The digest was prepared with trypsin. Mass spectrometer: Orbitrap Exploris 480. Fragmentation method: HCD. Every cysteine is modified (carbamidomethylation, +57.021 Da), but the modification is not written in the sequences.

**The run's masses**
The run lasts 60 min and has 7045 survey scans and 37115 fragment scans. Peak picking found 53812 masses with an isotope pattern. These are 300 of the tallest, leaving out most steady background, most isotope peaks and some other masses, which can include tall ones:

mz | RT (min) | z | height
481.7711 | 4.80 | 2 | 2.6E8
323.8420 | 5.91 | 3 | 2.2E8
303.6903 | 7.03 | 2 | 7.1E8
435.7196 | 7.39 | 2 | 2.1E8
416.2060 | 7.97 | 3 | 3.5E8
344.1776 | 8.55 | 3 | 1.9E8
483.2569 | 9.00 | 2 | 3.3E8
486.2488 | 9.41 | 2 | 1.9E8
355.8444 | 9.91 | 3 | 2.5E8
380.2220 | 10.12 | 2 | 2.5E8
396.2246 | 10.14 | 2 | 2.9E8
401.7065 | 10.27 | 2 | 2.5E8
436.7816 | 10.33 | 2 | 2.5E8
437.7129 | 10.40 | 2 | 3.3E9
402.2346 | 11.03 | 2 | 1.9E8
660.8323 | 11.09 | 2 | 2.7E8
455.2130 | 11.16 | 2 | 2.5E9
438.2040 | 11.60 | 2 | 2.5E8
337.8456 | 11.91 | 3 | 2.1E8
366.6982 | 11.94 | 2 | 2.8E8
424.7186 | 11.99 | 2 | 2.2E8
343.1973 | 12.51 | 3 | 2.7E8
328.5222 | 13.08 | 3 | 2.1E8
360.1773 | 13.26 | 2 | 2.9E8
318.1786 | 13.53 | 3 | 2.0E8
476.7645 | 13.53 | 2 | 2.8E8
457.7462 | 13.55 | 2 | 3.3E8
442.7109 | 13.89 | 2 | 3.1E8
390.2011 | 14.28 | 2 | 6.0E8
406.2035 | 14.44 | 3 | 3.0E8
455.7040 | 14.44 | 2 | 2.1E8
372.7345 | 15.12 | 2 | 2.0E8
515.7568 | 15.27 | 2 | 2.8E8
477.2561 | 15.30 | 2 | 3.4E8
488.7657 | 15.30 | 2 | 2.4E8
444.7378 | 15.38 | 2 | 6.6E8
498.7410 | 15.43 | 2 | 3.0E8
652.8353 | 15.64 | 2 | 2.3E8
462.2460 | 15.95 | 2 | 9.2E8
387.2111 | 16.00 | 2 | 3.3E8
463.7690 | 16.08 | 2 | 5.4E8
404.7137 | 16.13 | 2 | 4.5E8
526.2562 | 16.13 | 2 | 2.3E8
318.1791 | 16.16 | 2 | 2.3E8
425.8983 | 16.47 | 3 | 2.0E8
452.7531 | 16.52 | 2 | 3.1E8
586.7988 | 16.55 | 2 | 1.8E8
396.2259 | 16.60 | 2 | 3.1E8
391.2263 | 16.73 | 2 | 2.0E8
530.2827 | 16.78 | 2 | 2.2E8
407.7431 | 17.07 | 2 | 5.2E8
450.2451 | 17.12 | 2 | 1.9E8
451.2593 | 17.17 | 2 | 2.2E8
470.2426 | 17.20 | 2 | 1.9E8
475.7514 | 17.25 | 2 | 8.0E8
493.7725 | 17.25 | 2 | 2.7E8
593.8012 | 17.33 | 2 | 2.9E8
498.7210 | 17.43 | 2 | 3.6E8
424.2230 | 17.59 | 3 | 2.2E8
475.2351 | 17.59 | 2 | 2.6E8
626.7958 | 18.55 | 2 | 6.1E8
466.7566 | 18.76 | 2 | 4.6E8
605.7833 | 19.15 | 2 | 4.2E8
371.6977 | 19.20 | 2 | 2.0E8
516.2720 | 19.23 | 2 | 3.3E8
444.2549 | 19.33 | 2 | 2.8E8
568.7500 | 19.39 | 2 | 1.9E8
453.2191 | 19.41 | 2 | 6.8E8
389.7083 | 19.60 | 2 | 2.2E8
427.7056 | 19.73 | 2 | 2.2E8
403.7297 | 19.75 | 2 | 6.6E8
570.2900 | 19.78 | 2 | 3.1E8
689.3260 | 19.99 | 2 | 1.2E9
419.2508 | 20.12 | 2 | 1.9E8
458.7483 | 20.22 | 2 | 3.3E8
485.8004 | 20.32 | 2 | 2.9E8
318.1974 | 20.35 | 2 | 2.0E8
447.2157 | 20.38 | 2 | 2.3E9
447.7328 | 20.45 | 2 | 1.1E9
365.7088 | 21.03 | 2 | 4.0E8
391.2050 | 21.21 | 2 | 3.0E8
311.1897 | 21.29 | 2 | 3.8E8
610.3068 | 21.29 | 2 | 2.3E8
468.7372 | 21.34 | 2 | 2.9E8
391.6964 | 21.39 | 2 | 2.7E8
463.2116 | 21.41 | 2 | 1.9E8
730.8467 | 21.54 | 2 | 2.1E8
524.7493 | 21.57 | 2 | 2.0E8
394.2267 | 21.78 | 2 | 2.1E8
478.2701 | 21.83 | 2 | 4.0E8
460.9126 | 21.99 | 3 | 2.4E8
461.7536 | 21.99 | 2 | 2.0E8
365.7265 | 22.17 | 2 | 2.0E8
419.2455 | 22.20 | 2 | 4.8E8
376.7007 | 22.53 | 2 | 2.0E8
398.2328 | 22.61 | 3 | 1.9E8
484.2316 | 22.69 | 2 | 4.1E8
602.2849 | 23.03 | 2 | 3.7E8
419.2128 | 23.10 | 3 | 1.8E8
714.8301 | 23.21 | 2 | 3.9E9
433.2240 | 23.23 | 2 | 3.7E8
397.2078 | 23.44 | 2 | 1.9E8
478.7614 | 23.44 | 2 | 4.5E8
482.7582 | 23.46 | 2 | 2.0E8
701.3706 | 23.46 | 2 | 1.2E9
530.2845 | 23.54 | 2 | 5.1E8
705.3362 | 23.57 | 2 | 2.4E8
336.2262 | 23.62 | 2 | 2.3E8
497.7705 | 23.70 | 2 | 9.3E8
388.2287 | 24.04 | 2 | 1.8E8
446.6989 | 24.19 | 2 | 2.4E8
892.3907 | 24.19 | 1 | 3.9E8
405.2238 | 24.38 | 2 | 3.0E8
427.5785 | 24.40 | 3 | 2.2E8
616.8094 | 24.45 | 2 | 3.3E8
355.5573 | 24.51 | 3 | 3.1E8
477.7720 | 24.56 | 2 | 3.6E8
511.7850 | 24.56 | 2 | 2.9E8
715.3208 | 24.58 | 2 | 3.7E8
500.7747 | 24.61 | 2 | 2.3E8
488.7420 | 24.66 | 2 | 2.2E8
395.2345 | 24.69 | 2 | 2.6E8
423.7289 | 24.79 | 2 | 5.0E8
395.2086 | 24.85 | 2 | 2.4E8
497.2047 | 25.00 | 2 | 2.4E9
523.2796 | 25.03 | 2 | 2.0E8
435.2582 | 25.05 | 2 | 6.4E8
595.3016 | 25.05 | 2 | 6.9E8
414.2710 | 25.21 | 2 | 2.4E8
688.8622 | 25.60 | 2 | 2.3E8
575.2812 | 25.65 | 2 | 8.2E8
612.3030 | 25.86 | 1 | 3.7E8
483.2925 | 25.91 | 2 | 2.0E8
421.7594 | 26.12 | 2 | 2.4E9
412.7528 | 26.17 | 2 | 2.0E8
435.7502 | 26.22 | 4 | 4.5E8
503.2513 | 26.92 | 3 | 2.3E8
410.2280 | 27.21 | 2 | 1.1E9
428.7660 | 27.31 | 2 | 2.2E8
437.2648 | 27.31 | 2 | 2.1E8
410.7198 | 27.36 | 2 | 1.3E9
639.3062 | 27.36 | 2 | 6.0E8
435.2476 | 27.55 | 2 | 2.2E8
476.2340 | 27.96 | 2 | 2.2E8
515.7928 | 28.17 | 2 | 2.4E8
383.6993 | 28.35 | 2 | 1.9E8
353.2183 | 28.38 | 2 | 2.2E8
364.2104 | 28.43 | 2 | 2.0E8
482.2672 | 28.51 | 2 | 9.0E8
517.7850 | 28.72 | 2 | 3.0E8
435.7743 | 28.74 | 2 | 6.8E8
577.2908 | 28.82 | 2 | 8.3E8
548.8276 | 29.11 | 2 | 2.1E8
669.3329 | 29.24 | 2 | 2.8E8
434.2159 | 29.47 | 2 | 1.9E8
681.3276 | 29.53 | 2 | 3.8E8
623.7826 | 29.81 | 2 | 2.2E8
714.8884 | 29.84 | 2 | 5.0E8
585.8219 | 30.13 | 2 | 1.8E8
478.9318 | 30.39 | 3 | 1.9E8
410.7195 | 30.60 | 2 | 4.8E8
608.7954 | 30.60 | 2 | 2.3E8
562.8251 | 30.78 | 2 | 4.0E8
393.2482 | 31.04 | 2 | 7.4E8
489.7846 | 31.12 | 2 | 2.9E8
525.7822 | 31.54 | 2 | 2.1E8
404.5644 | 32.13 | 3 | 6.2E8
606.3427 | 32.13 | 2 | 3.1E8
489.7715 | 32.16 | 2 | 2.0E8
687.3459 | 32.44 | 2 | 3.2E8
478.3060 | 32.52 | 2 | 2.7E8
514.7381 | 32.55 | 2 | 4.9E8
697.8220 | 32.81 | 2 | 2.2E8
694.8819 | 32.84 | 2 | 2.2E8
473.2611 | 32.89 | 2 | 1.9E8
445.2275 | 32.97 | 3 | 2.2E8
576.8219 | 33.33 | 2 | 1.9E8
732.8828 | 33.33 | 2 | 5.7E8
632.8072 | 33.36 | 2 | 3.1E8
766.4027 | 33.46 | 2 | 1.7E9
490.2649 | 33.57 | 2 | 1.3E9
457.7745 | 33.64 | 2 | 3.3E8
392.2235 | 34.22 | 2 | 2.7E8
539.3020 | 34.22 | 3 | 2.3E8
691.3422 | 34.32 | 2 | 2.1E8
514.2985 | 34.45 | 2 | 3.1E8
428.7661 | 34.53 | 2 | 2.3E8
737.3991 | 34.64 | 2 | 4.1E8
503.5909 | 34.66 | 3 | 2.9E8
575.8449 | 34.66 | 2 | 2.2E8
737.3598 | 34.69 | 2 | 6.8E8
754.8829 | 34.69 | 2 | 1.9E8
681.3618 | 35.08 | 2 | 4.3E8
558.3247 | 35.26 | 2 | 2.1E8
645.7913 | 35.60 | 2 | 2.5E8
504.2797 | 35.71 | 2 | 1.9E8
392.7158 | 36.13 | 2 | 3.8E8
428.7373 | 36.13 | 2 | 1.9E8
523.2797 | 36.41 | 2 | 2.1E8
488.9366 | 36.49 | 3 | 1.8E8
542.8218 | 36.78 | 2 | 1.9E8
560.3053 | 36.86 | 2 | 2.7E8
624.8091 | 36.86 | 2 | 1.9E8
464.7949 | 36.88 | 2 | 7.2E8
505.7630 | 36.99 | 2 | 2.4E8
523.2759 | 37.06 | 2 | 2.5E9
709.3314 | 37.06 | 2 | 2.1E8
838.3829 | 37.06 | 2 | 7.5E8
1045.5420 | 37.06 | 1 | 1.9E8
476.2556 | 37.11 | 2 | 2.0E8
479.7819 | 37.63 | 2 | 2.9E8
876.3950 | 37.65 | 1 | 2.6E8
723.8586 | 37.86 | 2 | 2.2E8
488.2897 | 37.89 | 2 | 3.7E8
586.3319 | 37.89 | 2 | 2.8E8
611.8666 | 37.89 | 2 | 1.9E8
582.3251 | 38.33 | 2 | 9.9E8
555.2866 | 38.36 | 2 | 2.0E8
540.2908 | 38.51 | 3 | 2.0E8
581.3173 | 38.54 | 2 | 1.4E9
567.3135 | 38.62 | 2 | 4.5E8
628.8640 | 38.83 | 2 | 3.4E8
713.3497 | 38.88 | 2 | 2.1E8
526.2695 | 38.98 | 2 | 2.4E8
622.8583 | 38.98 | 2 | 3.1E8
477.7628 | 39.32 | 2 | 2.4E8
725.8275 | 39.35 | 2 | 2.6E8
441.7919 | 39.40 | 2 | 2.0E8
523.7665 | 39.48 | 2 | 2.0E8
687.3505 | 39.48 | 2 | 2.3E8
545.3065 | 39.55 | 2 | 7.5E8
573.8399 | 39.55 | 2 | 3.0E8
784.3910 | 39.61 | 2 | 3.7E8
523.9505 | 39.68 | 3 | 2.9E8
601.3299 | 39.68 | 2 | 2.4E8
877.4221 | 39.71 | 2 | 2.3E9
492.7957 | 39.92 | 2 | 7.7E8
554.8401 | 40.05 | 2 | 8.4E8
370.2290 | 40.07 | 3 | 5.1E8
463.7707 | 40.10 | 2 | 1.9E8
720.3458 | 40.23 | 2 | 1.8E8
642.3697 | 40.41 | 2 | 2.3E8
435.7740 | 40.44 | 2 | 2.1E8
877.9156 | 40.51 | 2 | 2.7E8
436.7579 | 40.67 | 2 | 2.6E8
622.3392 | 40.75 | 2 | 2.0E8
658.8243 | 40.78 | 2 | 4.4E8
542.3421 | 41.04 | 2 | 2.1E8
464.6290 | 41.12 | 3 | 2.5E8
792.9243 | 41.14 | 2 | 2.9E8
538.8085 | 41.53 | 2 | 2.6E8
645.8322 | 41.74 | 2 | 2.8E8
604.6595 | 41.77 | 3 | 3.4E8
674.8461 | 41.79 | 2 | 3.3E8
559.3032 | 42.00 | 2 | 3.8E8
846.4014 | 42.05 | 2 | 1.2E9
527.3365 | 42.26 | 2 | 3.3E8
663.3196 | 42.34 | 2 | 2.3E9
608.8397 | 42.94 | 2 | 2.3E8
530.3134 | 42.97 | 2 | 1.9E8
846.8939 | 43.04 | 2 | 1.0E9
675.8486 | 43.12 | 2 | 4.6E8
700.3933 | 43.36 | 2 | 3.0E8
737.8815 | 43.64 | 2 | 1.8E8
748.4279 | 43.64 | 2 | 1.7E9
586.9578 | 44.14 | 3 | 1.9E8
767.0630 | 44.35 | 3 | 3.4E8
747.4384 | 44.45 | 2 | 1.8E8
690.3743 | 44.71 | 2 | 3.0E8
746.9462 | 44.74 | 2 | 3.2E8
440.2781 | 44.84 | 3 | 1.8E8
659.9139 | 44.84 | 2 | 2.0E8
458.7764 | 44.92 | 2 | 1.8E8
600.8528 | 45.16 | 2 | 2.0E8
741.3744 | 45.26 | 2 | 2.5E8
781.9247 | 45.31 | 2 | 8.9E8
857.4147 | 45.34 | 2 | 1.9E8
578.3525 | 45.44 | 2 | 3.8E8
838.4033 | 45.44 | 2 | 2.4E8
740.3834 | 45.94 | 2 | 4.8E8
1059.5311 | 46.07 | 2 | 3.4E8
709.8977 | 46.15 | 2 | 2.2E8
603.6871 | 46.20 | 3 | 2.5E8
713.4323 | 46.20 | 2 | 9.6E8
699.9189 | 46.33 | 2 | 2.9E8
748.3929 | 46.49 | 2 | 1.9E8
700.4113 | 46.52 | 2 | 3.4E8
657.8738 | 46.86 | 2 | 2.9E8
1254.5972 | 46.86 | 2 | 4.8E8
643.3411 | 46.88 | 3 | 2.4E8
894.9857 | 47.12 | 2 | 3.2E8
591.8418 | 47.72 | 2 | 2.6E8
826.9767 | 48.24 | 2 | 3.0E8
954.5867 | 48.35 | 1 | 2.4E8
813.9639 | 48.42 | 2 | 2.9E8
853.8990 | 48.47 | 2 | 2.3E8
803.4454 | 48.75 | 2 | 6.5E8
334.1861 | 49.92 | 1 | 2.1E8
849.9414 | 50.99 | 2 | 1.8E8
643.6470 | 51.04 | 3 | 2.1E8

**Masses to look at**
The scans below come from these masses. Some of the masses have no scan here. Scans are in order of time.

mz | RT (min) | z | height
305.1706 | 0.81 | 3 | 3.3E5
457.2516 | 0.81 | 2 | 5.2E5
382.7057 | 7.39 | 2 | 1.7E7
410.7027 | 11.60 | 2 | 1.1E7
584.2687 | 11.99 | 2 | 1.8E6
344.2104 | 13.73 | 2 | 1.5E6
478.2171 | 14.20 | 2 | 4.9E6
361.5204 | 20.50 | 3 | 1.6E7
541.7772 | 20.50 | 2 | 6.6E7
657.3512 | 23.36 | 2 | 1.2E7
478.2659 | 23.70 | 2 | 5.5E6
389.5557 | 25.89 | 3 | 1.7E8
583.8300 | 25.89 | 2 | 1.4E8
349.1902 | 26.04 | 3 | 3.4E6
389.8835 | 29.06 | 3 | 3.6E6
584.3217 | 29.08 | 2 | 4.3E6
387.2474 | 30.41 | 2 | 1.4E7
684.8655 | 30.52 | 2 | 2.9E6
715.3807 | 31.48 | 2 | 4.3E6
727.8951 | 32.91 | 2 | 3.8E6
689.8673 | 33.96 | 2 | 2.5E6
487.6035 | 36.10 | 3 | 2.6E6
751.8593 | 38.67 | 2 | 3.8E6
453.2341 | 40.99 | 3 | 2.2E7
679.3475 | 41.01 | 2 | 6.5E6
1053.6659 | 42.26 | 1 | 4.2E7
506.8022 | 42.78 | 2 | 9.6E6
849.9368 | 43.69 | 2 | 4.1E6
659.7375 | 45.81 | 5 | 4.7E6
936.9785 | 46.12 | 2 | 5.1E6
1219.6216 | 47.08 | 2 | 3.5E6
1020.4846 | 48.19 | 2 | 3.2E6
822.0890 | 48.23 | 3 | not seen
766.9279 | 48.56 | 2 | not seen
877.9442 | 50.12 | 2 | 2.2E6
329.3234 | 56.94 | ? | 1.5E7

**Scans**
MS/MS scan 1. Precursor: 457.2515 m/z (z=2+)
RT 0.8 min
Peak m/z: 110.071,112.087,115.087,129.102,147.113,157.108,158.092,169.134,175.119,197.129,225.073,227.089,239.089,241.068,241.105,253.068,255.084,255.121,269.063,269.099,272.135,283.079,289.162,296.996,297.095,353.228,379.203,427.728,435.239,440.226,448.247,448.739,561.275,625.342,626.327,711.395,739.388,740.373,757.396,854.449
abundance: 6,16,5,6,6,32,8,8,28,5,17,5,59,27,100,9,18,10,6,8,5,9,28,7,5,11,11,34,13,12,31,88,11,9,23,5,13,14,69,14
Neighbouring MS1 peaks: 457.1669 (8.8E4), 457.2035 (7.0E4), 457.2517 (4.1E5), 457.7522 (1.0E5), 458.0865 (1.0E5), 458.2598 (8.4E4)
Assignment: RPVTGNNR (confidence 99%)
Peaks accounted for: parent-NH3++ (448.739) | y7+ (757.396) | y1-H2O+ (157.108) | parent-H2O++ (448.247) | y2+ (289.162) | y1+ (175.119) | immonium R-NH3 (112.087) | y7-NH3+ (740.373) | b7+ (739.388) | b3+ (353.228) | y7++ (379.203) | y5+ (561.275) | b6+ (625.342) | internal PV-CO (169.134) | y1-NH3+ (158.092) | internal PV (197.129) | a7+ (711.395) | y2-NH3+ (272.135)

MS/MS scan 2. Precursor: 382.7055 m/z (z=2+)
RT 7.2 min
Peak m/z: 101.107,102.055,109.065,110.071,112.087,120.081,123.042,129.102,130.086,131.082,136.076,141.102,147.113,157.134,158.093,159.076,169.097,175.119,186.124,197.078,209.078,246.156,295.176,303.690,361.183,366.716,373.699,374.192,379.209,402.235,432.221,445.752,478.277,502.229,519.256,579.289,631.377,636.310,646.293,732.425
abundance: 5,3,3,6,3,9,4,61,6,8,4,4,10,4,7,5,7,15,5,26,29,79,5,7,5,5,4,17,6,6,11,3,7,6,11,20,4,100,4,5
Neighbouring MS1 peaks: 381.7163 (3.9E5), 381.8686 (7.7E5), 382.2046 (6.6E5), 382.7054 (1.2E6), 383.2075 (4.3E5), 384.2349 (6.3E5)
Assignment: KGFADAR (confidence 99%)
Peaks accounted for: y6+ (636.310) | y2+ (246.156) | y5+ (579.289) | parent-NH3++ (374.192) | y1+ (175.119) | b5+ (519.256) | y4+ (432.221) | immonium F (120.081) | b2-NH3+ (169.097) | y1-NH3+ (158.093) | b5-NH3+ (502.229) | a1+ (101.107) | y3+ (361.183) | b2+ (186.124) | parent-H2O++ (373.699) | immonium R-NH3 (112.087)

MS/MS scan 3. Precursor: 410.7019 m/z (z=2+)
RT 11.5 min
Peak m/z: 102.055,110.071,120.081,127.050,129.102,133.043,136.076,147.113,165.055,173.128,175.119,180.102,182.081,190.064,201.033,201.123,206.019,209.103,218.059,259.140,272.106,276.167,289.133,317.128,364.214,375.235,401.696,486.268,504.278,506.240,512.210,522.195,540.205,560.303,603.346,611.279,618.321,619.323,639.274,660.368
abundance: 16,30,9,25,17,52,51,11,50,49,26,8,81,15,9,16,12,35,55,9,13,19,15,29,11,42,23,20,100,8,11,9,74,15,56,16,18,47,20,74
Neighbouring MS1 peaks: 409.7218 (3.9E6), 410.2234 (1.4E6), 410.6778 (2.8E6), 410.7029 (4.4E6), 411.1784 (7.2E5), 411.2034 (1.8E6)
Assignment: CGVEVTR (confidence 99%)
Peaks accounted for: y4+ (504.278) | y6+ (660.368) | y5+ (603.346) | b2+ (218.059) | a1+ (133.043) | internal VT-CO (173.128) | y3+ (375.235) | b3+ (317.128) | y1+ (175.119) | parent-H2O++ (401.696) | y4-H2O+ (486.268) | y2+ (276.167) | internal VT (201.123) | immonium E (102.055) | a3+ (289.133) | a2+ (190.064) | y2-NH3+ (259.140)

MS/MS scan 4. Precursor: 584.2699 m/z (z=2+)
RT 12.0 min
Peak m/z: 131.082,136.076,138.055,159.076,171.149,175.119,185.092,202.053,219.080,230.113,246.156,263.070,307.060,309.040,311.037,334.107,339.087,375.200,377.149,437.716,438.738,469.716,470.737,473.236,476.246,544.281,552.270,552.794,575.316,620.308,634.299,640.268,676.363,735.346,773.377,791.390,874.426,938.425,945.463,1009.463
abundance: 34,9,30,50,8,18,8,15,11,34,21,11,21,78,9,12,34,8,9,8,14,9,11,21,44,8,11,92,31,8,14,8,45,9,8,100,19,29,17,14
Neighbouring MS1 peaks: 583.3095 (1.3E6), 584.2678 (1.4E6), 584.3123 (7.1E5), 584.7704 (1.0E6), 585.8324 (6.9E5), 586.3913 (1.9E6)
Assignment: SAAM[Oxidation]DTVTEAR (confidence 99%)
Peaks accounted for: y7+ (791.390) | b2+ (159.076) | y6+ (676.363) | y4+ (476.246) | b3+ (230.113) | a2+ (131.082) | y5+ (575.316) | y8+ (938.425) | y2+ (246.156) | y8-CH4SO+ (874.426) | y1+ (175.119) | y9-CH4SO+ (945.463) | y9+ (1009.463) | internal AM[Oxidation]D (334.107) | parent-CH4SO++ (552.270) | internal M[Oxidation]D (263.070) | internal AM[Oxidation] (219.080) | y8++ (469.716) | b4+ (377.149) | y7-H2O+ (773.377) | y8-CH4SO++ (437.716) | y3+ (375.200)

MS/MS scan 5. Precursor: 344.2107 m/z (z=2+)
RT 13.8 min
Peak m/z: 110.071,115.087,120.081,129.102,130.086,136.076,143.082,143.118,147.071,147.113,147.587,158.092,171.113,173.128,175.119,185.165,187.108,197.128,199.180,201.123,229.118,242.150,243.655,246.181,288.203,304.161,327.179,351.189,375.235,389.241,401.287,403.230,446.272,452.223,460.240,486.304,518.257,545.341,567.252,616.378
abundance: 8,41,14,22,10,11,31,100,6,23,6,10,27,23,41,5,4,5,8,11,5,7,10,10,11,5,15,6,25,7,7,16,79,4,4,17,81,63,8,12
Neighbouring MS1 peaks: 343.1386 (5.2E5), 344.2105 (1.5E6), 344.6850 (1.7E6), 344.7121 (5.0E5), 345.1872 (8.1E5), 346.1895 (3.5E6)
Assignment: not identified

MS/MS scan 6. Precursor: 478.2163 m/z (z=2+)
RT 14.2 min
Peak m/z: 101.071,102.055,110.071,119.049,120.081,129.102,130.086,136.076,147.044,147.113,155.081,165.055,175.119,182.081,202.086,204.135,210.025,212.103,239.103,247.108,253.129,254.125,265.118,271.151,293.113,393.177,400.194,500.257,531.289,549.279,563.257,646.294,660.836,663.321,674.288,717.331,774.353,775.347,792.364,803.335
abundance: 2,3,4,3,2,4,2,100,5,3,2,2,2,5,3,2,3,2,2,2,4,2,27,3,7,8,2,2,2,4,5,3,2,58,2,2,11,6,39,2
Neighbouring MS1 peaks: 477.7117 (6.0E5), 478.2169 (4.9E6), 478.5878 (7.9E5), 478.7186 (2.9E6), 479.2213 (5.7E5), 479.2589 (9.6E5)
Assignment: YENRPGGY (confidence 99%)
Peaks accounted for: immonium Y (136.076) | y6+ (663.321) | y7+ (792.364) | a2+ (265.118) | b7+ (774.353) | y4+ (393.177) | b2+ (293.113) | y1+ (182.081) | b4+ (563.257) | y5+ (549.279) | y6-NH3+ (646.294) | immonium E (102.055) | internal NR (271.151) | y2+ (239.103) | internal PG (155.081) | internal ENR (400.194) | b6+ (717.331) | internal PGG (212.103)

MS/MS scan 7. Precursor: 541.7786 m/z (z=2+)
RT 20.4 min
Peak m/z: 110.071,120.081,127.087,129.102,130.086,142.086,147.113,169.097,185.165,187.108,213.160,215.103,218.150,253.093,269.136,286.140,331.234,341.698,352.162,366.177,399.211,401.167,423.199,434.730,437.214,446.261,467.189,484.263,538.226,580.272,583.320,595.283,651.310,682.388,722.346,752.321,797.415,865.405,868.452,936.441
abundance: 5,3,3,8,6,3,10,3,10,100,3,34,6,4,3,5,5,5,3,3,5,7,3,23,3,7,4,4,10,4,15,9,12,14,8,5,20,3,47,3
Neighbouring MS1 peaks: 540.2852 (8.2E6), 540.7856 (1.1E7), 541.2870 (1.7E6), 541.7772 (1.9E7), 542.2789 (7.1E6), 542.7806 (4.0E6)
Assignment: DVADVHDIAK (confidence 99%)
Peaks accounted for: a2+ (187.108) | y8+ (868.452) | b2+ (215.103) | y8++ (434.730) | y7+ (797.415) | y5+ (583.320) | y6+ (682.388) | y1+ (147.113) | y1-H2O+ (129.102) | y4+ (446.261) | b4+ (401.167) | y1-NH3+ (130.086) | y2+ (218.150) | y6++ (341.698) | b7+ (752.321) | b3+ (286.140) | immonium H (110.071) | y7++ (399.211) | y3+ (331.234) | internal DVHD (467.189) | internal HD (253.093) | y9++ (484.263) | internal DVH (352.162) | b8+ (865.405) | internal ADVH (423.199) | internal HDI (366.177) | b9+ (936.441) | internal HDIA (437.214)

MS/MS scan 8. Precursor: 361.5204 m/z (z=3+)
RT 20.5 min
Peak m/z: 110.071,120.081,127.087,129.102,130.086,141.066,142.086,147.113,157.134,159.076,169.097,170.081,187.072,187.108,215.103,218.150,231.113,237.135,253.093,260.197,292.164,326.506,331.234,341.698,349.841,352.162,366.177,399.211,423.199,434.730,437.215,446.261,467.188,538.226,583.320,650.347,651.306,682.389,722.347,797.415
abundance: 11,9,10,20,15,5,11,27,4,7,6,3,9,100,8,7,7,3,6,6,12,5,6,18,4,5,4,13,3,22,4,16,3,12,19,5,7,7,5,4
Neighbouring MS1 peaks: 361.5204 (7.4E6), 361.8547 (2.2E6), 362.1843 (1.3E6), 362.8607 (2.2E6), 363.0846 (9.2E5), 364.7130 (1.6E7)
Same neutral mass as scan 7, at another charge and at about the same time. Recurring here: that scan's y3+, y4+, y5+, y6+, y6++, y7+, y7++ and y8++.
Assignment: DVADVHDIAK (confidence 99%)
Peaks accounted for: a2+ (187.108) | y1+ (147.113) | y8++ (434.730) | y1-H2O+ (129.102) | y5+ (583.320) | y6++ (341.698) | y4+ (446.261) | y1-NH3+ (130.086) | y7++ (399.211) | y5++ (292.164) | immonium H (110.071) | internal AD (187.072) | b2+ (215.103) | y2+ (218.150) | y6+ (682.389) | internal AD-CO (159.076) | internal HD (253.093) | y3+ (331.234) | internal DVH (352.162) | internal HDIA (437.215) | y7+ (797.415) | internal HDI (366.177) | internal VH (237.135) | internal ADVH (423.199) | internal DVHD (467.188)

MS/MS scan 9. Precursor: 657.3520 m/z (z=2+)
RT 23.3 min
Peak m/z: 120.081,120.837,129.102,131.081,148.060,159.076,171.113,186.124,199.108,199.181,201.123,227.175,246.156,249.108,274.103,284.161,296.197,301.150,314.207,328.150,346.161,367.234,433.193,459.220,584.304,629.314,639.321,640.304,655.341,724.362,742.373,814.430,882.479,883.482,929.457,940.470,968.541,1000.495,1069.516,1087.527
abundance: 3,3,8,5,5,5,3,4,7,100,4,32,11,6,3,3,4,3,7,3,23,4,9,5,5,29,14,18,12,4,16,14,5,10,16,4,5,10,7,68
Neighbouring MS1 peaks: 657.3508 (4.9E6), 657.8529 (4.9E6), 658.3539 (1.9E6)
Assignment: LISADGKPVSPTE (confidence 99%)
Peaks accounted for: a2+ (199.181) | y11+ (1087.527) | b2+ (227.175) | y6+ (629.314) | y3+ (346.161) | y9+ (929.457) | y8+ (814.430) | y10+ (1000.495) | y4+ (433.193) | y11-H2O+ (1069.516) | b3+ (314.207) | internal PT (199.108) | y2+ (249.108) | y1+ (148.060) | b10+ (968.541) | internal SA (159.076) | internal SA-CO (131.081) | internal IS (201.123) | b3-H2O+ (296.197) | b4-H2O+ (367.234) | internal GK (186.124) | internal SAD (274.103) | y3-H2O+ (328.150) | internal PVS (284.161) | internal DGK (301.150) | internal PT-CO (171.113)

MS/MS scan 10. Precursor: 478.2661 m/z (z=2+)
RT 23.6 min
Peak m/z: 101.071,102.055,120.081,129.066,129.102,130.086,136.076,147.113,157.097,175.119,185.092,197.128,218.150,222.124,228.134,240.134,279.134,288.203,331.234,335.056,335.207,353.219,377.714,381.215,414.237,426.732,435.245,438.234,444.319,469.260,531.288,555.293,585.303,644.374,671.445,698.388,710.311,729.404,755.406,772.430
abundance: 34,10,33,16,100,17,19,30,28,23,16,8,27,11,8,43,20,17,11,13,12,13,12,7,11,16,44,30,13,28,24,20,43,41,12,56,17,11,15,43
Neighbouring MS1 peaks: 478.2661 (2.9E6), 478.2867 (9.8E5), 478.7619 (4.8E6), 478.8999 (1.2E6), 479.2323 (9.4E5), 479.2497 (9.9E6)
Assignment: EKLFGYAK (confidence 99%)
Peaks accounted for: y1-H2O+ (129.102) | y6+ (698.388) | b2-H2O+ (240.134) | y5+ (585.303) | immonium F (120.081) | y4+ (438.234) | y1+ (147.113) | parent-H2O++ (469.260) | y2+ (218.150) | immonium Y (136.076) | y1-NH3+ (130.086) | b3-H2O+ (353.219) | a1+ (102.055) | y3+ (381.215)

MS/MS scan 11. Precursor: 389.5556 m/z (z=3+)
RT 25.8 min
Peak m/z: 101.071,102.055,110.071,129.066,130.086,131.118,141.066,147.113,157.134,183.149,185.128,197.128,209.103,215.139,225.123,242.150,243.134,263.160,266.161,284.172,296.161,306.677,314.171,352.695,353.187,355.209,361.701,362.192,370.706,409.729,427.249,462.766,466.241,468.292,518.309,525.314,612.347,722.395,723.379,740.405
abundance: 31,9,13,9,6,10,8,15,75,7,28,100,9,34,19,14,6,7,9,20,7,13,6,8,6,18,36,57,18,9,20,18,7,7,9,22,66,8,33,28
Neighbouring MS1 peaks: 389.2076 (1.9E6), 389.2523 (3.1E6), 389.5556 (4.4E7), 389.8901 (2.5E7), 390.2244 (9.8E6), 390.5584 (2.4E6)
Assignment: ELALQSGLAHK (confidence 99%)
Peaks accounted for: internal LA-CO (157.134) | y6+ (612.347) | y7-NH3++ (362.192) | y7-H2O++ (361.701) | a2+ (215.139) | y7-NH3+ (723.379) | immonium Q (101.071) | internal LA (185.128) | y7+ (740.405) | y5+ (525.314) | y2+ (284.172) | b2-H2O+ (225.123) | y7++ (370.706) | y3+ (355.209) | y9++ (462.766) | y1+ (147.113) | internal LQ (242.150) | y6++ (306.677) | immonium H (110.071) | a1+ (102.055) | y2-H2O+ (266.161) | internal AH (209.103) | y7-H2O+ (722.395) | y4+ (468.292) | b3-H2O+ (296.161) | y5++ (263.160) | b3+ (314.171) | y1-NH3+ (130.086) | b2+ (243.134)

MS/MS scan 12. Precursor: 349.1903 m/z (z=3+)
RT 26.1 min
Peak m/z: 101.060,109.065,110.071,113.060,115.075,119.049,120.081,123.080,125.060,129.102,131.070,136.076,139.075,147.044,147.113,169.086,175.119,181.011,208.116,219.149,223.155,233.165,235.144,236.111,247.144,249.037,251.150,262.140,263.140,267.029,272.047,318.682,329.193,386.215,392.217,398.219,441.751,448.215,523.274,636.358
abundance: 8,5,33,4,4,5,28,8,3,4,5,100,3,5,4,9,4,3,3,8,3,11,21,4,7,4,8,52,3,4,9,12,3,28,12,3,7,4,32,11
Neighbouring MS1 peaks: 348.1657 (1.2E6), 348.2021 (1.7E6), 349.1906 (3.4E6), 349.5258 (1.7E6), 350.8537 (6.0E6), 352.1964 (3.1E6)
Assignment: YVFIHGGPR (confidence 99%)
Peaks accounted for: immonium Y (136.076) | y5++ (262.140) | immonium H (110.071) | y5+ (523.274) | y4+ (386.215) | immonium F (120.081) | a2+ (235.144) | y6++ (318.682) | y7++ (392.217) | y6+ (636.358) | internal IH (251.150) | internal VF-CO (219.149) | y8++ (441.751) | internal VF (247.144) | y1+ (175.119) | internal IH-CO (223.155) | b2+ (263.140) | y3+ (329.193) | internal FIH (398.219)

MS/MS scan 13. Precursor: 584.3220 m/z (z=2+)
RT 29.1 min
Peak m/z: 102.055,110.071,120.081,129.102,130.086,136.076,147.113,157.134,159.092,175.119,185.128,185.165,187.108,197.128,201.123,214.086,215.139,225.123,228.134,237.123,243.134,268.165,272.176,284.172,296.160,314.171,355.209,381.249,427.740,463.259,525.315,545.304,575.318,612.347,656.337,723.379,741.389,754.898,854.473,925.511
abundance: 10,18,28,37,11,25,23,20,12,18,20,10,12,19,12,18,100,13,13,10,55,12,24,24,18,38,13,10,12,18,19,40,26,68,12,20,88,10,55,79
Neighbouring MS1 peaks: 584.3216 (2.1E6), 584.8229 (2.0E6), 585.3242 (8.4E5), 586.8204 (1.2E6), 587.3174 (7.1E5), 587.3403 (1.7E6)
Against scan 11, the neutral mass is about 0.98 Da heavier. Recurring here: scan 11's b2+, b3+, y1+, y2+, y3+, y5+ and y6+. Moved by the same mass, divided by the ion's charge: that scan's y7+ to 741.389, y9++ to 463.259.
Assignment: ELALQ[Deamidated]SGLAHK (confidence 99%)
Peaks accounted for: a2+ (215.139) | y7+ (741.389) | y9+ (925.511) | y6+ (612.347) | y8+ (854.473) | b2+ (243.134) | b3+ (314.171) | y1-H2O+ (129.102) | parent-H2O++ (575.318) | y2+ (284.172) | y1+ (147.113) | internal LA-CO (157.134) | internal LA (185.128) | y7-H2O+ (723.379) | y5+ (525.315) | y9++ (463.259) | b3-H2O+ (296.160) | immonium H (110.071) | b2-H2O+ (225.123) | y3+ (355.209) | y8++ (427.740) | y1-NH3+ (130.086) | a1+ (102.055)

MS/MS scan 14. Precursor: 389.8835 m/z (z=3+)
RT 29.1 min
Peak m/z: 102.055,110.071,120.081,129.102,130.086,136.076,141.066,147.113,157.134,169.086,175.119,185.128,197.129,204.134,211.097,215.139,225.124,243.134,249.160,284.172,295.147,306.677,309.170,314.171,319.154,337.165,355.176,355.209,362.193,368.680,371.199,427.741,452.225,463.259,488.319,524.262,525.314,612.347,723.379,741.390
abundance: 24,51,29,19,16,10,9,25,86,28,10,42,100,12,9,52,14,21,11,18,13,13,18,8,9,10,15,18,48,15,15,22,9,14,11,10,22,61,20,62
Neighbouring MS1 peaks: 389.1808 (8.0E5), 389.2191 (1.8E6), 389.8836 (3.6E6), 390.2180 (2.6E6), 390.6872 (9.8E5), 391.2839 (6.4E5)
Same neutral mass as scan 13, at another charge and at about the same time. Recurring here: scan 13's y1+, y2+, y3+, y5+, y6+, y7+, y8++ and y9++.
Assignment: ELALQ[Deamidated]SGLAHK (confidence 99%)
Peaks accounted for: internal LA-CO (157.134) | y7+ (741.390) | y6+ (612.347) | a2+ (215.139) | immonium H (110.071) | y7-H2O++ (362.193) | internal LA (185.128) | y1+ (147.113) | a1+ (102.055) | y8++ (427.741) | y5+ (525.314) | b2+ (243.134) | y7-H2O+ (723.379) | y1-H2O+ (129.102) | y2+ (284.172) | y3+ (355.209) | y1-NH3+ (130.086) | y7++ (371.199) | y9++ (463.259) | b2-H2O+ (225.124) | y6++ (306.677) | b3+ (314.171)

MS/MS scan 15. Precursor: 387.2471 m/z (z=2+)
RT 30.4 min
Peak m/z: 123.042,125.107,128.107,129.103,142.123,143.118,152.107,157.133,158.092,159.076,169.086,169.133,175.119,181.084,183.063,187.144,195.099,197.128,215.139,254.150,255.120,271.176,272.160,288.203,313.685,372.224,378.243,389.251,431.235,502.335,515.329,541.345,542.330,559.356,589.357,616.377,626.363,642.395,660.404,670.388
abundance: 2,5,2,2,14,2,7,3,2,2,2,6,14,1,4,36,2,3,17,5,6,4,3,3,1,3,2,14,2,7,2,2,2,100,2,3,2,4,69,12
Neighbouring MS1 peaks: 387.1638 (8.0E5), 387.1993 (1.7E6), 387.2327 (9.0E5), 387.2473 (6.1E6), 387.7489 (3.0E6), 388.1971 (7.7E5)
Assignment: LTGLTLR (confidence 99%)
Peaks accounted for: y5+ (559.356) | y6+ (660.404) | a2+ (187.144) | b2+ (215.139) | y1+ (175.119) | y3+ (389.251) | y4+ (502.335) | b3-H2O+ (254.150) | y6-H2O+ (642.395) | y2-NH3+ (271.176) | b2-H2O+ (197.128) | b3+ (272.160) | y2+ (288.203) | y3-NH3+ (372.224) | y5-NH3+ (542.330) | y1-NH3+ (158.092) | parent-H2O++ (378.243) | y5-H2O+ (541.345) | internal TG (159.076)

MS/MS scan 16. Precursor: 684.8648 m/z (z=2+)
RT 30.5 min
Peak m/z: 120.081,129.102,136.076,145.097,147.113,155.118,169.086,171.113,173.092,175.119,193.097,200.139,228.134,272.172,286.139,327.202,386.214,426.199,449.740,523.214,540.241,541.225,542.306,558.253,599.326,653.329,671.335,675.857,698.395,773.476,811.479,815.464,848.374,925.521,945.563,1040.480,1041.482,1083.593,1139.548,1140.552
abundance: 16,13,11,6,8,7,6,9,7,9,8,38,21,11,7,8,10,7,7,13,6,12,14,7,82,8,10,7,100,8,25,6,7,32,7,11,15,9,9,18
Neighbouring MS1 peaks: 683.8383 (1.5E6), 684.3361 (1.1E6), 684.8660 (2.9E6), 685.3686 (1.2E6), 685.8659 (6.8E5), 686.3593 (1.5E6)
Assignment: LGDGTNIVGGVNPR (confidence 99%)
Peaks accounted for: y7+ (698.395) | y6+ (599.326) | internal NI-CO (200.139) | y9+ (925.521) | y8+ (811.479) | internal NI (228.134) | y5+ (542.306) | b6-NH3+ (541.225) | y2+ (272.172) | y3+ (386.214) | b7+ (671.335) | b2+ (171.113) | y11+ (1083.593) | y1+ (175.119) | internal NIV (327.202) | b7-H2O+ (653.329) | b3+ (286.139) | parent-H2O++ (675.857) | b5-H2O+ (426.199) | b6+ (558.253) | b6-H2O+ (540.241)

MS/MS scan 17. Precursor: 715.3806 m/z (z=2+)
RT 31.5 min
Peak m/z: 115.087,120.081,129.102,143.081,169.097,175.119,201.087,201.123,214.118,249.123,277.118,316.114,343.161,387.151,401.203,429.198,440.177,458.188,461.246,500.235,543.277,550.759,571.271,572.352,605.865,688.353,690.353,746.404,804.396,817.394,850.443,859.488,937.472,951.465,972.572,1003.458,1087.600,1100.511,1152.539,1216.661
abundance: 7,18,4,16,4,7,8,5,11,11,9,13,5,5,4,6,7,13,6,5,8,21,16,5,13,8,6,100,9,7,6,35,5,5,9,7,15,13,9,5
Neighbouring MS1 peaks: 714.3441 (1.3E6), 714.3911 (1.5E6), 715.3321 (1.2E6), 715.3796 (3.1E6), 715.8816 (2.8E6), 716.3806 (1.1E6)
Assignment: AAAEN[Deamidated]IIPTTTGAAK (confidence 90%)
Peaks accounted for: y8+ (746.404) | y9+ (859.488) | b2+ (143.081) | b6+ (571.271) | y11+ (1087.600) | b5+ (458.188) | internal AEN[Deamidated] (316.114) | b3+ (214.118) | y10+ (972.572) | internal AE (201.087) | a6+ (543.277) | a2+ (115.087) | b5-H2O+ (440.177) | internal AEN[Deamidated]I (429.198) | b4+ (343.161) | y2-NH3+ (201.123) | internal AAEN[Deamidated] (387.151) | internal PTTT (401.203) | y1-H2O+ (129.102)

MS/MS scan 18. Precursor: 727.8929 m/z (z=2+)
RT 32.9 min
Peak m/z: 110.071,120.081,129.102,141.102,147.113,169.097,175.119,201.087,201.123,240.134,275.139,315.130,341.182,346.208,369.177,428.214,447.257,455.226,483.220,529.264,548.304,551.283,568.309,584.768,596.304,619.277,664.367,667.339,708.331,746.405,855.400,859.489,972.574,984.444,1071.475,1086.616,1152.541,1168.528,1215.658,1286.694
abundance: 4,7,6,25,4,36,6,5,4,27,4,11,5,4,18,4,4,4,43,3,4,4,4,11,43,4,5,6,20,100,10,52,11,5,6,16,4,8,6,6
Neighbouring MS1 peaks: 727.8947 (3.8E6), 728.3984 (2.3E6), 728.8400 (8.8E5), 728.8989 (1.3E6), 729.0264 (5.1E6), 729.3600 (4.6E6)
Compared with scan 17, this peptide measures about 25.02 Da heavier. Shared peaks include that scan's y8+, y9+ and y10+. Shifted by that mass: scan 17's b5+ to 483.220, b6+ to 596.304.
Assignment: [Delta:H(2)C(2)]-AAAENIIPTTTGAAK (confidence 90%)
Peaks accounted for: y8+ (746.405) | y9+ (859.489) | b5+ (483.220) | b6+ (596.304) | b2+ (169.097) | b3+ (240.134) | a2+ (141.102) | b4+ (369.177) | y11+ (1086.616) | y10+ (972.574) | internal AEN (315.130) | y13+ (1286.694) | y1-H2O+ (129.102) | y12+ (1215.658) | a4+ (341.182) | internal AE (201.087) | y6+ (548.304) | y4+ (346.208) | internal AENI (428.214) | a5+ (455.226) | y5+ (447.257) | y2-NH3+ (201.123) | a6+ (568.309) | y1+ (147.113) | internal PTTTGA (529.264)

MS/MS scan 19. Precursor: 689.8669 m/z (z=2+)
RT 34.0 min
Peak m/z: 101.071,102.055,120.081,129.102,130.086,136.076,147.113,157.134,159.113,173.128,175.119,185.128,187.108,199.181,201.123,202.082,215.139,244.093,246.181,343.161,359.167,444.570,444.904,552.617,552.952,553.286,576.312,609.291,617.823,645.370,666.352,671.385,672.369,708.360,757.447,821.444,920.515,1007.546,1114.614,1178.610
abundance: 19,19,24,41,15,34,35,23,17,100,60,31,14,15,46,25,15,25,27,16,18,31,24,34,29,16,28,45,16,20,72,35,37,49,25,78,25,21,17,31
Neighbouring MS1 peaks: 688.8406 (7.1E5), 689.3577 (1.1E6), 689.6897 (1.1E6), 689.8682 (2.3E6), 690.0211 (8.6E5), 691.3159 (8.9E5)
Assignment: SLGNSVLVSEM[Oxidation]VK (confidence 99%)
Peaks accounted for: a2+ (173.128) | y7+ (821.444) | y6+ (708.360) | b2+ (201.123) | y5+ (609.291) | y1-H2O+ (129.102) | y1+ (147.113) | y11+ (1178.610) | y2+ (246.181) | y8+ (920.515) | internal NS (202.082) | y7-CH4SO+ (757.447) | y9+ (1007.546) | immonium E (102.055) | internal SV-CO (159.113) | y11-CH4SO+ (1114.614) | y1-NH3+ (130.086) | internal SV (187.108)

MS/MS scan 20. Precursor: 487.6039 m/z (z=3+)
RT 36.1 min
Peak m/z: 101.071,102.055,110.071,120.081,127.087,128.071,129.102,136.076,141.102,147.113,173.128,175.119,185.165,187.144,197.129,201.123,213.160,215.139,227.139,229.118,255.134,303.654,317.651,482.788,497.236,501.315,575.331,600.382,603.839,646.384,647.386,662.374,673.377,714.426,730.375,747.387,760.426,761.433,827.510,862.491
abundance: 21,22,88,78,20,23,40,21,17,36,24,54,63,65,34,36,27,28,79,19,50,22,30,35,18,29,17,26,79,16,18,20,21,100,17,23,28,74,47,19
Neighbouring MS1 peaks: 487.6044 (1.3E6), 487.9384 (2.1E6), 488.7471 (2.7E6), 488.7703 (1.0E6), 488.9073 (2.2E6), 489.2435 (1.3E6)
Assignment: [Delta:H(2)C(2)]-VEGGQHLNVNVLR (confidence 75%) / something else (confidence 25%)
Peaks accounted for: y6+ (714.426) | immonium H (110.071) | a2+ (227.139) | y11++ (603.839) | internal VL-CO (185.165) | y1+ (175.119) | b2+ (255.134) | y7+ (827.510) | y8++ (482.788) | b6++ (317.651) | y4+ (501.315) | internal VL (213.160) | y5+ (600.382) | immonium E (102.055) | immonium Q (101.071) | b5+ (497.236) | y10++ (575.331)

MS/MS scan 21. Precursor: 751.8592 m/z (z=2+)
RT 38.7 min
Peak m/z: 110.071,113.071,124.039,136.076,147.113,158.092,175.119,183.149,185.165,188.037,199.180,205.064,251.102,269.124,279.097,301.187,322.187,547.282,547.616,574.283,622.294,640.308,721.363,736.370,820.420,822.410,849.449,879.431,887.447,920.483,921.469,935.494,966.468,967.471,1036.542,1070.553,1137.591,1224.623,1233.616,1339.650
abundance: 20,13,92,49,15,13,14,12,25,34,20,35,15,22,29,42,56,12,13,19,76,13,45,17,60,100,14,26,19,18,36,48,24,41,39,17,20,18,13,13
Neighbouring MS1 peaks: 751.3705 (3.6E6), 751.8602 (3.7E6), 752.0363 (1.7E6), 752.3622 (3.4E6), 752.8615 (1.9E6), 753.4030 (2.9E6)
Assignment: YDSTTLTVGAGDFR (confidence 99%)
Peaks accounted for: y8+ (822.410) | y6+ (622.294) | y2+ (322.187) | immonium Y (136.076) | y9+ (935.494) | y7+ (721.363) | y10+ (1036.542) | b2+ (279.097) | y11+ (1137.591) | y12+ (1224.623) | a2+ (251.102) | y1+ (175.119) | y1-NH3+ (158.092) | y13+ (1339.650)

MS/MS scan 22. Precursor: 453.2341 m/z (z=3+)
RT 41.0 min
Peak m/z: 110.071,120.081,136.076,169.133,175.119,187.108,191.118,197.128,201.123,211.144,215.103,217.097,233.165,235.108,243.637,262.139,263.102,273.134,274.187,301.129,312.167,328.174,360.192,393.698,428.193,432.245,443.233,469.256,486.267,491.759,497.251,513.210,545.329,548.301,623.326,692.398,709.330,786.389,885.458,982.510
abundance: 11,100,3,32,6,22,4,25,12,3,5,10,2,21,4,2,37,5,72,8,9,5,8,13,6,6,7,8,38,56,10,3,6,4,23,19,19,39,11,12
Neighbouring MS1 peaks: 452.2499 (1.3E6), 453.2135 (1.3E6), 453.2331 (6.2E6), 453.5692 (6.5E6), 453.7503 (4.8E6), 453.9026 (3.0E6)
Assignment: FDIPVYHPDVR (confidence 99%)
Peaks accounted for: immonium F (120.081) | y2+ (274.187) | y8++ (491.759) | y6+ (786.389) | y4+ (486.267) | b2+ (263.102) | internal PV-CO (169.133) | internal PV (197.128) | y5+ (623.326) | internal DV-CO (187.108) | a2+ (235.108) | internal PVYHPD (709.330) | y6++ (393.698) | y8+ (982.510) | immonium H (110.071) | y7+ (885.458) | internal PVYH (497.251) | y5++ (312.167) | internal PVY (360.192) | internal YH (301.129) | y7++ (443.233) | y1+ (175.119) | internal DV (215.103) | internal YH-CO (273.134) | y8+++ (328.174) | y4++ (243.637) | y9++ (548.301) | immonium Y (136.076) | internal IP (211.144) | internal YHPD (513.210)

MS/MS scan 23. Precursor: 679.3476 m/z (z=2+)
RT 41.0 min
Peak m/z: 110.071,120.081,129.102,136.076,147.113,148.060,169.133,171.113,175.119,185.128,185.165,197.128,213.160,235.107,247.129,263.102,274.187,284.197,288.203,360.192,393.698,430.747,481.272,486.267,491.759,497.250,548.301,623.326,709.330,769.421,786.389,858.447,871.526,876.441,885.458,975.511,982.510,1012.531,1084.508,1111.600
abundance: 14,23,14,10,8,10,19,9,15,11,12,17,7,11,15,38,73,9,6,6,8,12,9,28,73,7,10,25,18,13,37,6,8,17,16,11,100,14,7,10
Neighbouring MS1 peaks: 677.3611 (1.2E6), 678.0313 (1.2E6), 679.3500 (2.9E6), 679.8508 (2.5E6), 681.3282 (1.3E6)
Same neutral mass as scan 22, at another charge and at about the same time. The peaks in common include that scan's y4+, y5+, y6+, y6++, y7+, y8+, y8++ and y9++.
Assignment: FDIPVYHPDVR (confidence 99%)
Peaks accounted for: y8+ (982.510) | y8++ (491.759) | y2+ (274.187) | b2+ (263.102) | y6+ (786.389) | y4+ (486.267) | y5+ (623.326) | immonium F (120.081) | internal PV-CO (169.133) | internal PVYHPD (709.330) | internal PV (197.128) | y7+ (885.458) | y1+ (175.119) | immonium H (110.071) | a2+ (235.107) | y9++ (548.301) | immonium Y (136.076) | y6++ (393.698) | internal PVYH (497.250) | b9+ (1084.508) | internal PVY (360.192)

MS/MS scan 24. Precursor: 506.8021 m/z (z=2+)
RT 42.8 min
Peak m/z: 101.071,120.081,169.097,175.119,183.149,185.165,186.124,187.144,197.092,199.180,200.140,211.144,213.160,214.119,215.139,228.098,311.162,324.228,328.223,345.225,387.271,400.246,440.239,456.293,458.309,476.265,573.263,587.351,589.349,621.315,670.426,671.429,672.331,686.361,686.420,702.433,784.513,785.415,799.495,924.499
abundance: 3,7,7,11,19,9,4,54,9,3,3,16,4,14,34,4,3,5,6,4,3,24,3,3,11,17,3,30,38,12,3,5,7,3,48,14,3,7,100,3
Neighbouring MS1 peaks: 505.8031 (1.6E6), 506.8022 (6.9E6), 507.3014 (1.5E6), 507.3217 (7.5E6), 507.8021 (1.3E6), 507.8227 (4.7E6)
Assignment: VNPLLMVAR (confidence 99%)
Peaks accounted for: y5+ (589.349) | y7++ (400.246) | internal PL-CO (183.149) | y4+ (476.265) | internal PL (211.144) | y6+ (702.433) | b2+ (214.119) | y1+ (175.119) | b2-NH3+ (197.092) | internal PLL (324.228) | a2+ (186.124) | y3+ (345.225)
Probable second peptide in the scan: TLIVEAIVR/2 at m/z 507.32, with b2+ (215.139) | b3+ (328.223) | y3+ (387.271) | y4+ (458.309) | y5+ (587.351) | y6+ (686.420)

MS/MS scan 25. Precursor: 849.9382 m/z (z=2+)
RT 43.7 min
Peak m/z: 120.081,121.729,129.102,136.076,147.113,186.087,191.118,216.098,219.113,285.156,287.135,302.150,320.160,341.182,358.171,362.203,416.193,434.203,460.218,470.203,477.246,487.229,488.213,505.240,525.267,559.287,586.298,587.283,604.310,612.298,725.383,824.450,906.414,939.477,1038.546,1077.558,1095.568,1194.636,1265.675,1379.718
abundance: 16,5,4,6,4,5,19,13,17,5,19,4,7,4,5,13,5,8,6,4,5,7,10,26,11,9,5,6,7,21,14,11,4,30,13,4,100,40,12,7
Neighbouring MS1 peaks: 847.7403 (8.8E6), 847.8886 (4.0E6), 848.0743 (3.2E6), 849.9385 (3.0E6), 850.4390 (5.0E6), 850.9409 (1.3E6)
Assignment: AFTNAVGVDVLSYGGTK (confidence 99%)
Peaks accounted for: y11+ (1095.568) | y12+ (1194.636) | y9+ (939.477) | b5+ (505.240) | y6+ (612.298) | a2+ (191.118) | internal TNA (287.135) | b2+ (219.113) | immonium F (120.081) | y7+ (725.383) | y10+ (1038.546) | y4+ (362.203) | internal TN (216.098) | y13+ (1265.675) | y5+ (525.267) | y8+ (824.450) | b5-NH3+ (488.213) | b4+ (434.203) | b3+ (320.160) | b5-H2O+ (487.229) | b6+ (604.310) | y14+ (1379.718) | b6-NH3+ (587.283) | immonium Y (136.076) | b4-H2O+ (416.193) | a5+ (477.246) | internal NA (186.087) | b6-H2O+ (586.298) | internal NAV (285.156) | b3-H2O+ (302.150) | y11-H2O+ (1077.558) | y1-H2O+ (129.102) | y1+ (147.113)

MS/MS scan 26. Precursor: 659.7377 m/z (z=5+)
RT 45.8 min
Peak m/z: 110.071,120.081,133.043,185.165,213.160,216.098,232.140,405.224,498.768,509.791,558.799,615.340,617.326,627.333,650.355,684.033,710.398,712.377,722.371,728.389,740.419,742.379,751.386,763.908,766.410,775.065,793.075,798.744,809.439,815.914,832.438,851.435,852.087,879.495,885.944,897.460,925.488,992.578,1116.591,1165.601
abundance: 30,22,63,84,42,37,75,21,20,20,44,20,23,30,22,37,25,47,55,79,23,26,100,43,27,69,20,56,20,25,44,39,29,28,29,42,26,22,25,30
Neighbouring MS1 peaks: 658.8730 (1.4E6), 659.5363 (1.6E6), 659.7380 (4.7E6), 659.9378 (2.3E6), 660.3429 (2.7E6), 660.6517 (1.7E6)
Assignment: not identified

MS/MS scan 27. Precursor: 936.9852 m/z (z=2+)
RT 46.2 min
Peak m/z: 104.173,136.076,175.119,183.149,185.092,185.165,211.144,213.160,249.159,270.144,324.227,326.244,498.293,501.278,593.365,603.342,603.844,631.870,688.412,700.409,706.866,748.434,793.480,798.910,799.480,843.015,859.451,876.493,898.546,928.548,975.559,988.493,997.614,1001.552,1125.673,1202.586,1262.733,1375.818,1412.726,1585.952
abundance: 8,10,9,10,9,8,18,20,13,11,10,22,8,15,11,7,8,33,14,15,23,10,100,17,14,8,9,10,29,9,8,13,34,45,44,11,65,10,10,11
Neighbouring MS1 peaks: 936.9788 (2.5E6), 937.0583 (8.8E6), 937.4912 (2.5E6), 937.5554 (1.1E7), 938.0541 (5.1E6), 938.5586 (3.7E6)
Assignment: YLPSPLDVEAIEGQDVK (confidence 90%)
Peaks accounted for: y13++ (706.866) | y15++ (798.910) | a2+ (249.159) | y9+ (988.493) | y11+ (1202.586) | immonium Y (136.076) | y13+ (1412.726) | y8+ (859.451)
Probable second peptide in the scan: TSVPLIHQVVVAQLAAAR/2 at m/z 937.05, with y1+ (175.119) | b5+ (498.293) | y7+ (700.409) | b7+ (748.434) | y8+ (799.480) | b8+ (876.493) | y9+ (898.546) | b9+ (975.559) | y10+ (997.614) | y11+ (1125.673) | y12+ (1262.733) | y13+ (1375.818) | y15+ (1585.952)

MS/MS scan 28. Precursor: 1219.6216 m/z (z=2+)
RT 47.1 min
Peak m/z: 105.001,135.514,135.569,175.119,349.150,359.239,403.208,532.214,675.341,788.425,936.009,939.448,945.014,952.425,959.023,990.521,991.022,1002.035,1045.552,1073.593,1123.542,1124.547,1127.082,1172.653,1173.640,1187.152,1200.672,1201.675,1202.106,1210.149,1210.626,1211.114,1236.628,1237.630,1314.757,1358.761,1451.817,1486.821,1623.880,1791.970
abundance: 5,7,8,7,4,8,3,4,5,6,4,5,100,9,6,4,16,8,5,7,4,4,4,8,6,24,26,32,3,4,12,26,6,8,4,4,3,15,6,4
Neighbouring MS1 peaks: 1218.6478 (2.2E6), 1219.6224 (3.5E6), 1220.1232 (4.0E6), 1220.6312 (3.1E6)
Assignment: ANYSNPPAHGASVVATILSNDALR (confidence 99%)
Peaks accounted for: y19++ (945.014) | parent-NH3++ (1211.114) | y15+ (1486.821) | parent-H2O++ (1210.626) | b9+ (952.425) | y20++ (1002.035) | y3+ (359.239) | y11+ (1172.653) | y1+ (175.119) | y10+ (1073.593) | y16+ (1623.880) | y7+ (788.425) | y6+ (675.341) | y21++ (1045.552) | y18+ (1791.970) | y13+ (1358.761) | y22++ (1127.082) | b5-H2O+ (532.214) | y19-H2O++ (936.009) | b3+ (349.150) | internal PPAH (403.208)

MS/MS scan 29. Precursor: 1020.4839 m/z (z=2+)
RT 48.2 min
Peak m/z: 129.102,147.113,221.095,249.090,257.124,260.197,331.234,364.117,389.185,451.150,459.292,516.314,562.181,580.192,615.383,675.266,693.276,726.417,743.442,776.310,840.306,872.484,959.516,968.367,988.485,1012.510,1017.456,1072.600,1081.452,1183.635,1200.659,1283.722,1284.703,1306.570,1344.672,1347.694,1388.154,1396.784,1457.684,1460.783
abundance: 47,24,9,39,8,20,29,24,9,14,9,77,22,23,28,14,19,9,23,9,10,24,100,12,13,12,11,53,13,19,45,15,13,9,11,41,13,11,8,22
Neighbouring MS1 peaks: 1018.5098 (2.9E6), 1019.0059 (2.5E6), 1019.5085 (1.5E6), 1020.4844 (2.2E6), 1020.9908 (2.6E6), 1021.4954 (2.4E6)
Assignment: M[Oxidation]TDSELM[Oxidation]QLSEQVGQALK (confidence 99%)
Peaks accounted for: y9+ (959.516) | y5+ (516.314) | y10+ (1072.600) | y1-H2O+ (129.102) | y11+ (1200.659) | y12+ (1347.694) | b2+ (249.090) | y3+ (331.234) | y6+ (615.383) | y1+ (147.113) | y8+ (872.484) | b3+ (364.117) | b5+ (580.192) | y7+ (743.442) | y13+ (1460.783) | b5-H2O+ (562.181) | y2+ (260.197) | y11-NH3+ (1183.635) | b6+ (693.276) | b6-H2O+ (675.266) | b4+ (451.150) | b9+ (1081.452) | parent-CH4SO++ (988.485) | b8+ (968.367) | y13-CH4SO+ (1396.784) | b9-CH4SO+ (1017.456) | b7+ (840.306) | b7-CH4SO+ (776.310) | a2+ (221.095) | internal LM[Oxidation]Q (389.185) | y7-NH3+ (726.417) | y4+ (459.292) | internal GQA (257.124)

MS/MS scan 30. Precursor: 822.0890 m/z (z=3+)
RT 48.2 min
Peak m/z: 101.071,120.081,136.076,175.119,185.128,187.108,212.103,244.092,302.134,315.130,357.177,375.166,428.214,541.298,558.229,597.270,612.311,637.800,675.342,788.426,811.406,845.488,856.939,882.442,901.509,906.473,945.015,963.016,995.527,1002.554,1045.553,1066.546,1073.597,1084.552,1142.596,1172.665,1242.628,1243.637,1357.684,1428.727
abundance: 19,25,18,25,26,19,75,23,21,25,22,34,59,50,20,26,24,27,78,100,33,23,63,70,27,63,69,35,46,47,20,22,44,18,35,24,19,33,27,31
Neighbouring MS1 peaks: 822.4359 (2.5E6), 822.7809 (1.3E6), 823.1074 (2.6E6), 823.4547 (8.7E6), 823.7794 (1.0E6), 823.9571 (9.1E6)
Assignment: [Delta:H(2)C(2)]-ANYSNPPAHGASVVATILSNDALR (confidence 40%) / something else (confidence 60%)
Peaks accounted for: y7+ (788.426) | y6+ (675.342) | b2+ (212.103) | y19++ (945.015) | y9+ (1002.554) | y10+ (1073.597) | b3+ (375.166) | y8+ (901.509) | b13-H2O++ (637.800) | b12++ (597.270) | internal AL (185.128) | y1+ (175.119) | y11+ (1172.665) | b5-H2O+ (558.229) | y21++ (1045.553) | internal SV (187.108) | immonium Y (136.076)

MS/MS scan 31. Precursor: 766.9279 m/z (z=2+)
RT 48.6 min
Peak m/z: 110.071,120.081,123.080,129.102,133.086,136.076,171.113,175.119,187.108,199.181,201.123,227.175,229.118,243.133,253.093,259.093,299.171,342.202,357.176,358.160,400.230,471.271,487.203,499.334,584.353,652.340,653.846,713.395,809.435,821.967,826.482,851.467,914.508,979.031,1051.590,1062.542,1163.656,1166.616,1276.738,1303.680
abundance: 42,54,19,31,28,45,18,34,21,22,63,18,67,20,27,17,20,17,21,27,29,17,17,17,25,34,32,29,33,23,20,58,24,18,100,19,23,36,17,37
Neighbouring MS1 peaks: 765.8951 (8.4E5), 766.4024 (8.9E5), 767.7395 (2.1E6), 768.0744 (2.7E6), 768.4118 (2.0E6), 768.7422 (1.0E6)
Assignment: LLPTAEVGFLGM[Oxidation]IR (confidence 60%) / something else (confidence 40%)
Peaks accounted for: immonium F (120.081) | y1+ (175.119) | y7+ (809.435) | y12++ (653.846) | a2+ (199.181) | b2+ (227.175)

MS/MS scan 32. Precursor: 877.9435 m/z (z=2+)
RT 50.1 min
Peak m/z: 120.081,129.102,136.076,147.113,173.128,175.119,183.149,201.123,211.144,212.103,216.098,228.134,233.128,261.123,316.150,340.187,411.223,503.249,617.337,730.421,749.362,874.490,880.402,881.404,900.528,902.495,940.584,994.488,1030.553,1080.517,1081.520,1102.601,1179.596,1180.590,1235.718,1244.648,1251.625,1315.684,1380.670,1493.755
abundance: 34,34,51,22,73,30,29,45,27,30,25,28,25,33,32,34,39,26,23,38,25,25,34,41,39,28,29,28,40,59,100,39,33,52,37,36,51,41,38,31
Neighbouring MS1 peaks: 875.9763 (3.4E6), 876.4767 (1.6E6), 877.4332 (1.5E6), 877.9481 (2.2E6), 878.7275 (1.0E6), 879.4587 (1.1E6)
Assignment: NPDLADVQSLEELVGR (confidence 90%)
Peaks accounted for: y12+ (1315.684) | y9+ (1030.553) | y11+ (1244.648) | y1+ (175.119) | b2+ (212.103) | y8+ (902.495)

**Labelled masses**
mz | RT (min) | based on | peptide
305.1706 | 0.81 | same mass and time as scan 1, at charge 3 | RPVTGNNR
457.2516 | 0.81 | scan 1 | RPVTGNNR
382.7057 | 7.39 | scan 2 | KGFADAR
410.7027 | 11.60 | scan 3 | CGVEVTR
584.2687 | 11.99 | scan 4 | SAAM[Oxidation]DTVTEAR
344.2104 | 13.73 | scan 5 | unknown
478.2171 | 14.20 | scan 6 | YENRPGGY
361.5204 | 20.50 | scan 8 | DVADVHDIAK
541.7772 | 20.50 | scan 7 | DVADVHDIAK
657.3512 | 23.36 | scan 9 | LISADGKPVSPTE
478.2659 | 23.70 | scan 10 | EKLFGYAK
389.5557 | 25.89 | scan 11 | ELALQSGLAHK
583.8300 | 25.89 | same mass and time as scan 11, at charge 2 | ELALQSGLAHK
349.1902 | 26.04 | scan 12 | YVFIHGGPR
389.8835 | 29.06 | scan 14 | ELALQ[Deamidated]SGLAHK
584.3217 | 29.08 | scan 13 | ELALQ[Deamidated]SGLAHK
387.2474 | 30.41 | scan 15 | LTGLTLR
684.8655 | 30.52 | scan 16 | LGDGTNIVGGVNPR
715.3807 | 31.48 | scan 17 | AAAEN[Deamidated]IIPTTTGAAK
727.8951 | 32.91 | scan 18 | [Delta:H(2)C(2)]-AAAENIIPTTTGAAK
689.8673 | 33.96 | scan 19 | SLGNSVLVSEM[Oxidation]VK
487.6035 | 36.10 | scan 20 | [Delta:H(2)C(2)]-VEGGQHLNVNVLR (uncertain)
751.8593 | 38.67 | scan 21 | YDSTTLTVGAGDFR
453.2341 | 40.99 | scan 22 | FDIPVYHPDVR
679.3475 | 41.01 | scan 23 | FDIPVYHPDVR
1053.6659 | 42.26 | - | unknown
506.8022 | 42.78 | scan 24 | VNPLLMVAR
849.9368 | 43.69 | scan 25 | AFTNAVGVDVLSYGGTK
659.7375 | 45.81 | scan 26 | unknown
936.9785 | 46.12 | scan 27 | YLPSPLDVEAIEGQDVK
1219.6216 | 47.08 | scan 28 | ANYSNPPAHGASVVATILSNDALR
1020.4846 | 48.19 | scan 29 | M[Oxidation]TDSELM[Oxidation]QLSEQVGQALK
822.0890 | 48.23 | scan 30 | [Delta:H(2)C(2)]-ANYSNPPAHGASVVATILSNDALR (only a guess)
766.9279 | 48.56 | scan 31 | LLPTAEVGFLGM[Oxidation]IR (uncertain)
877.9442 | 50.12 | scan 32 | NPDLADVQSLEELVGR
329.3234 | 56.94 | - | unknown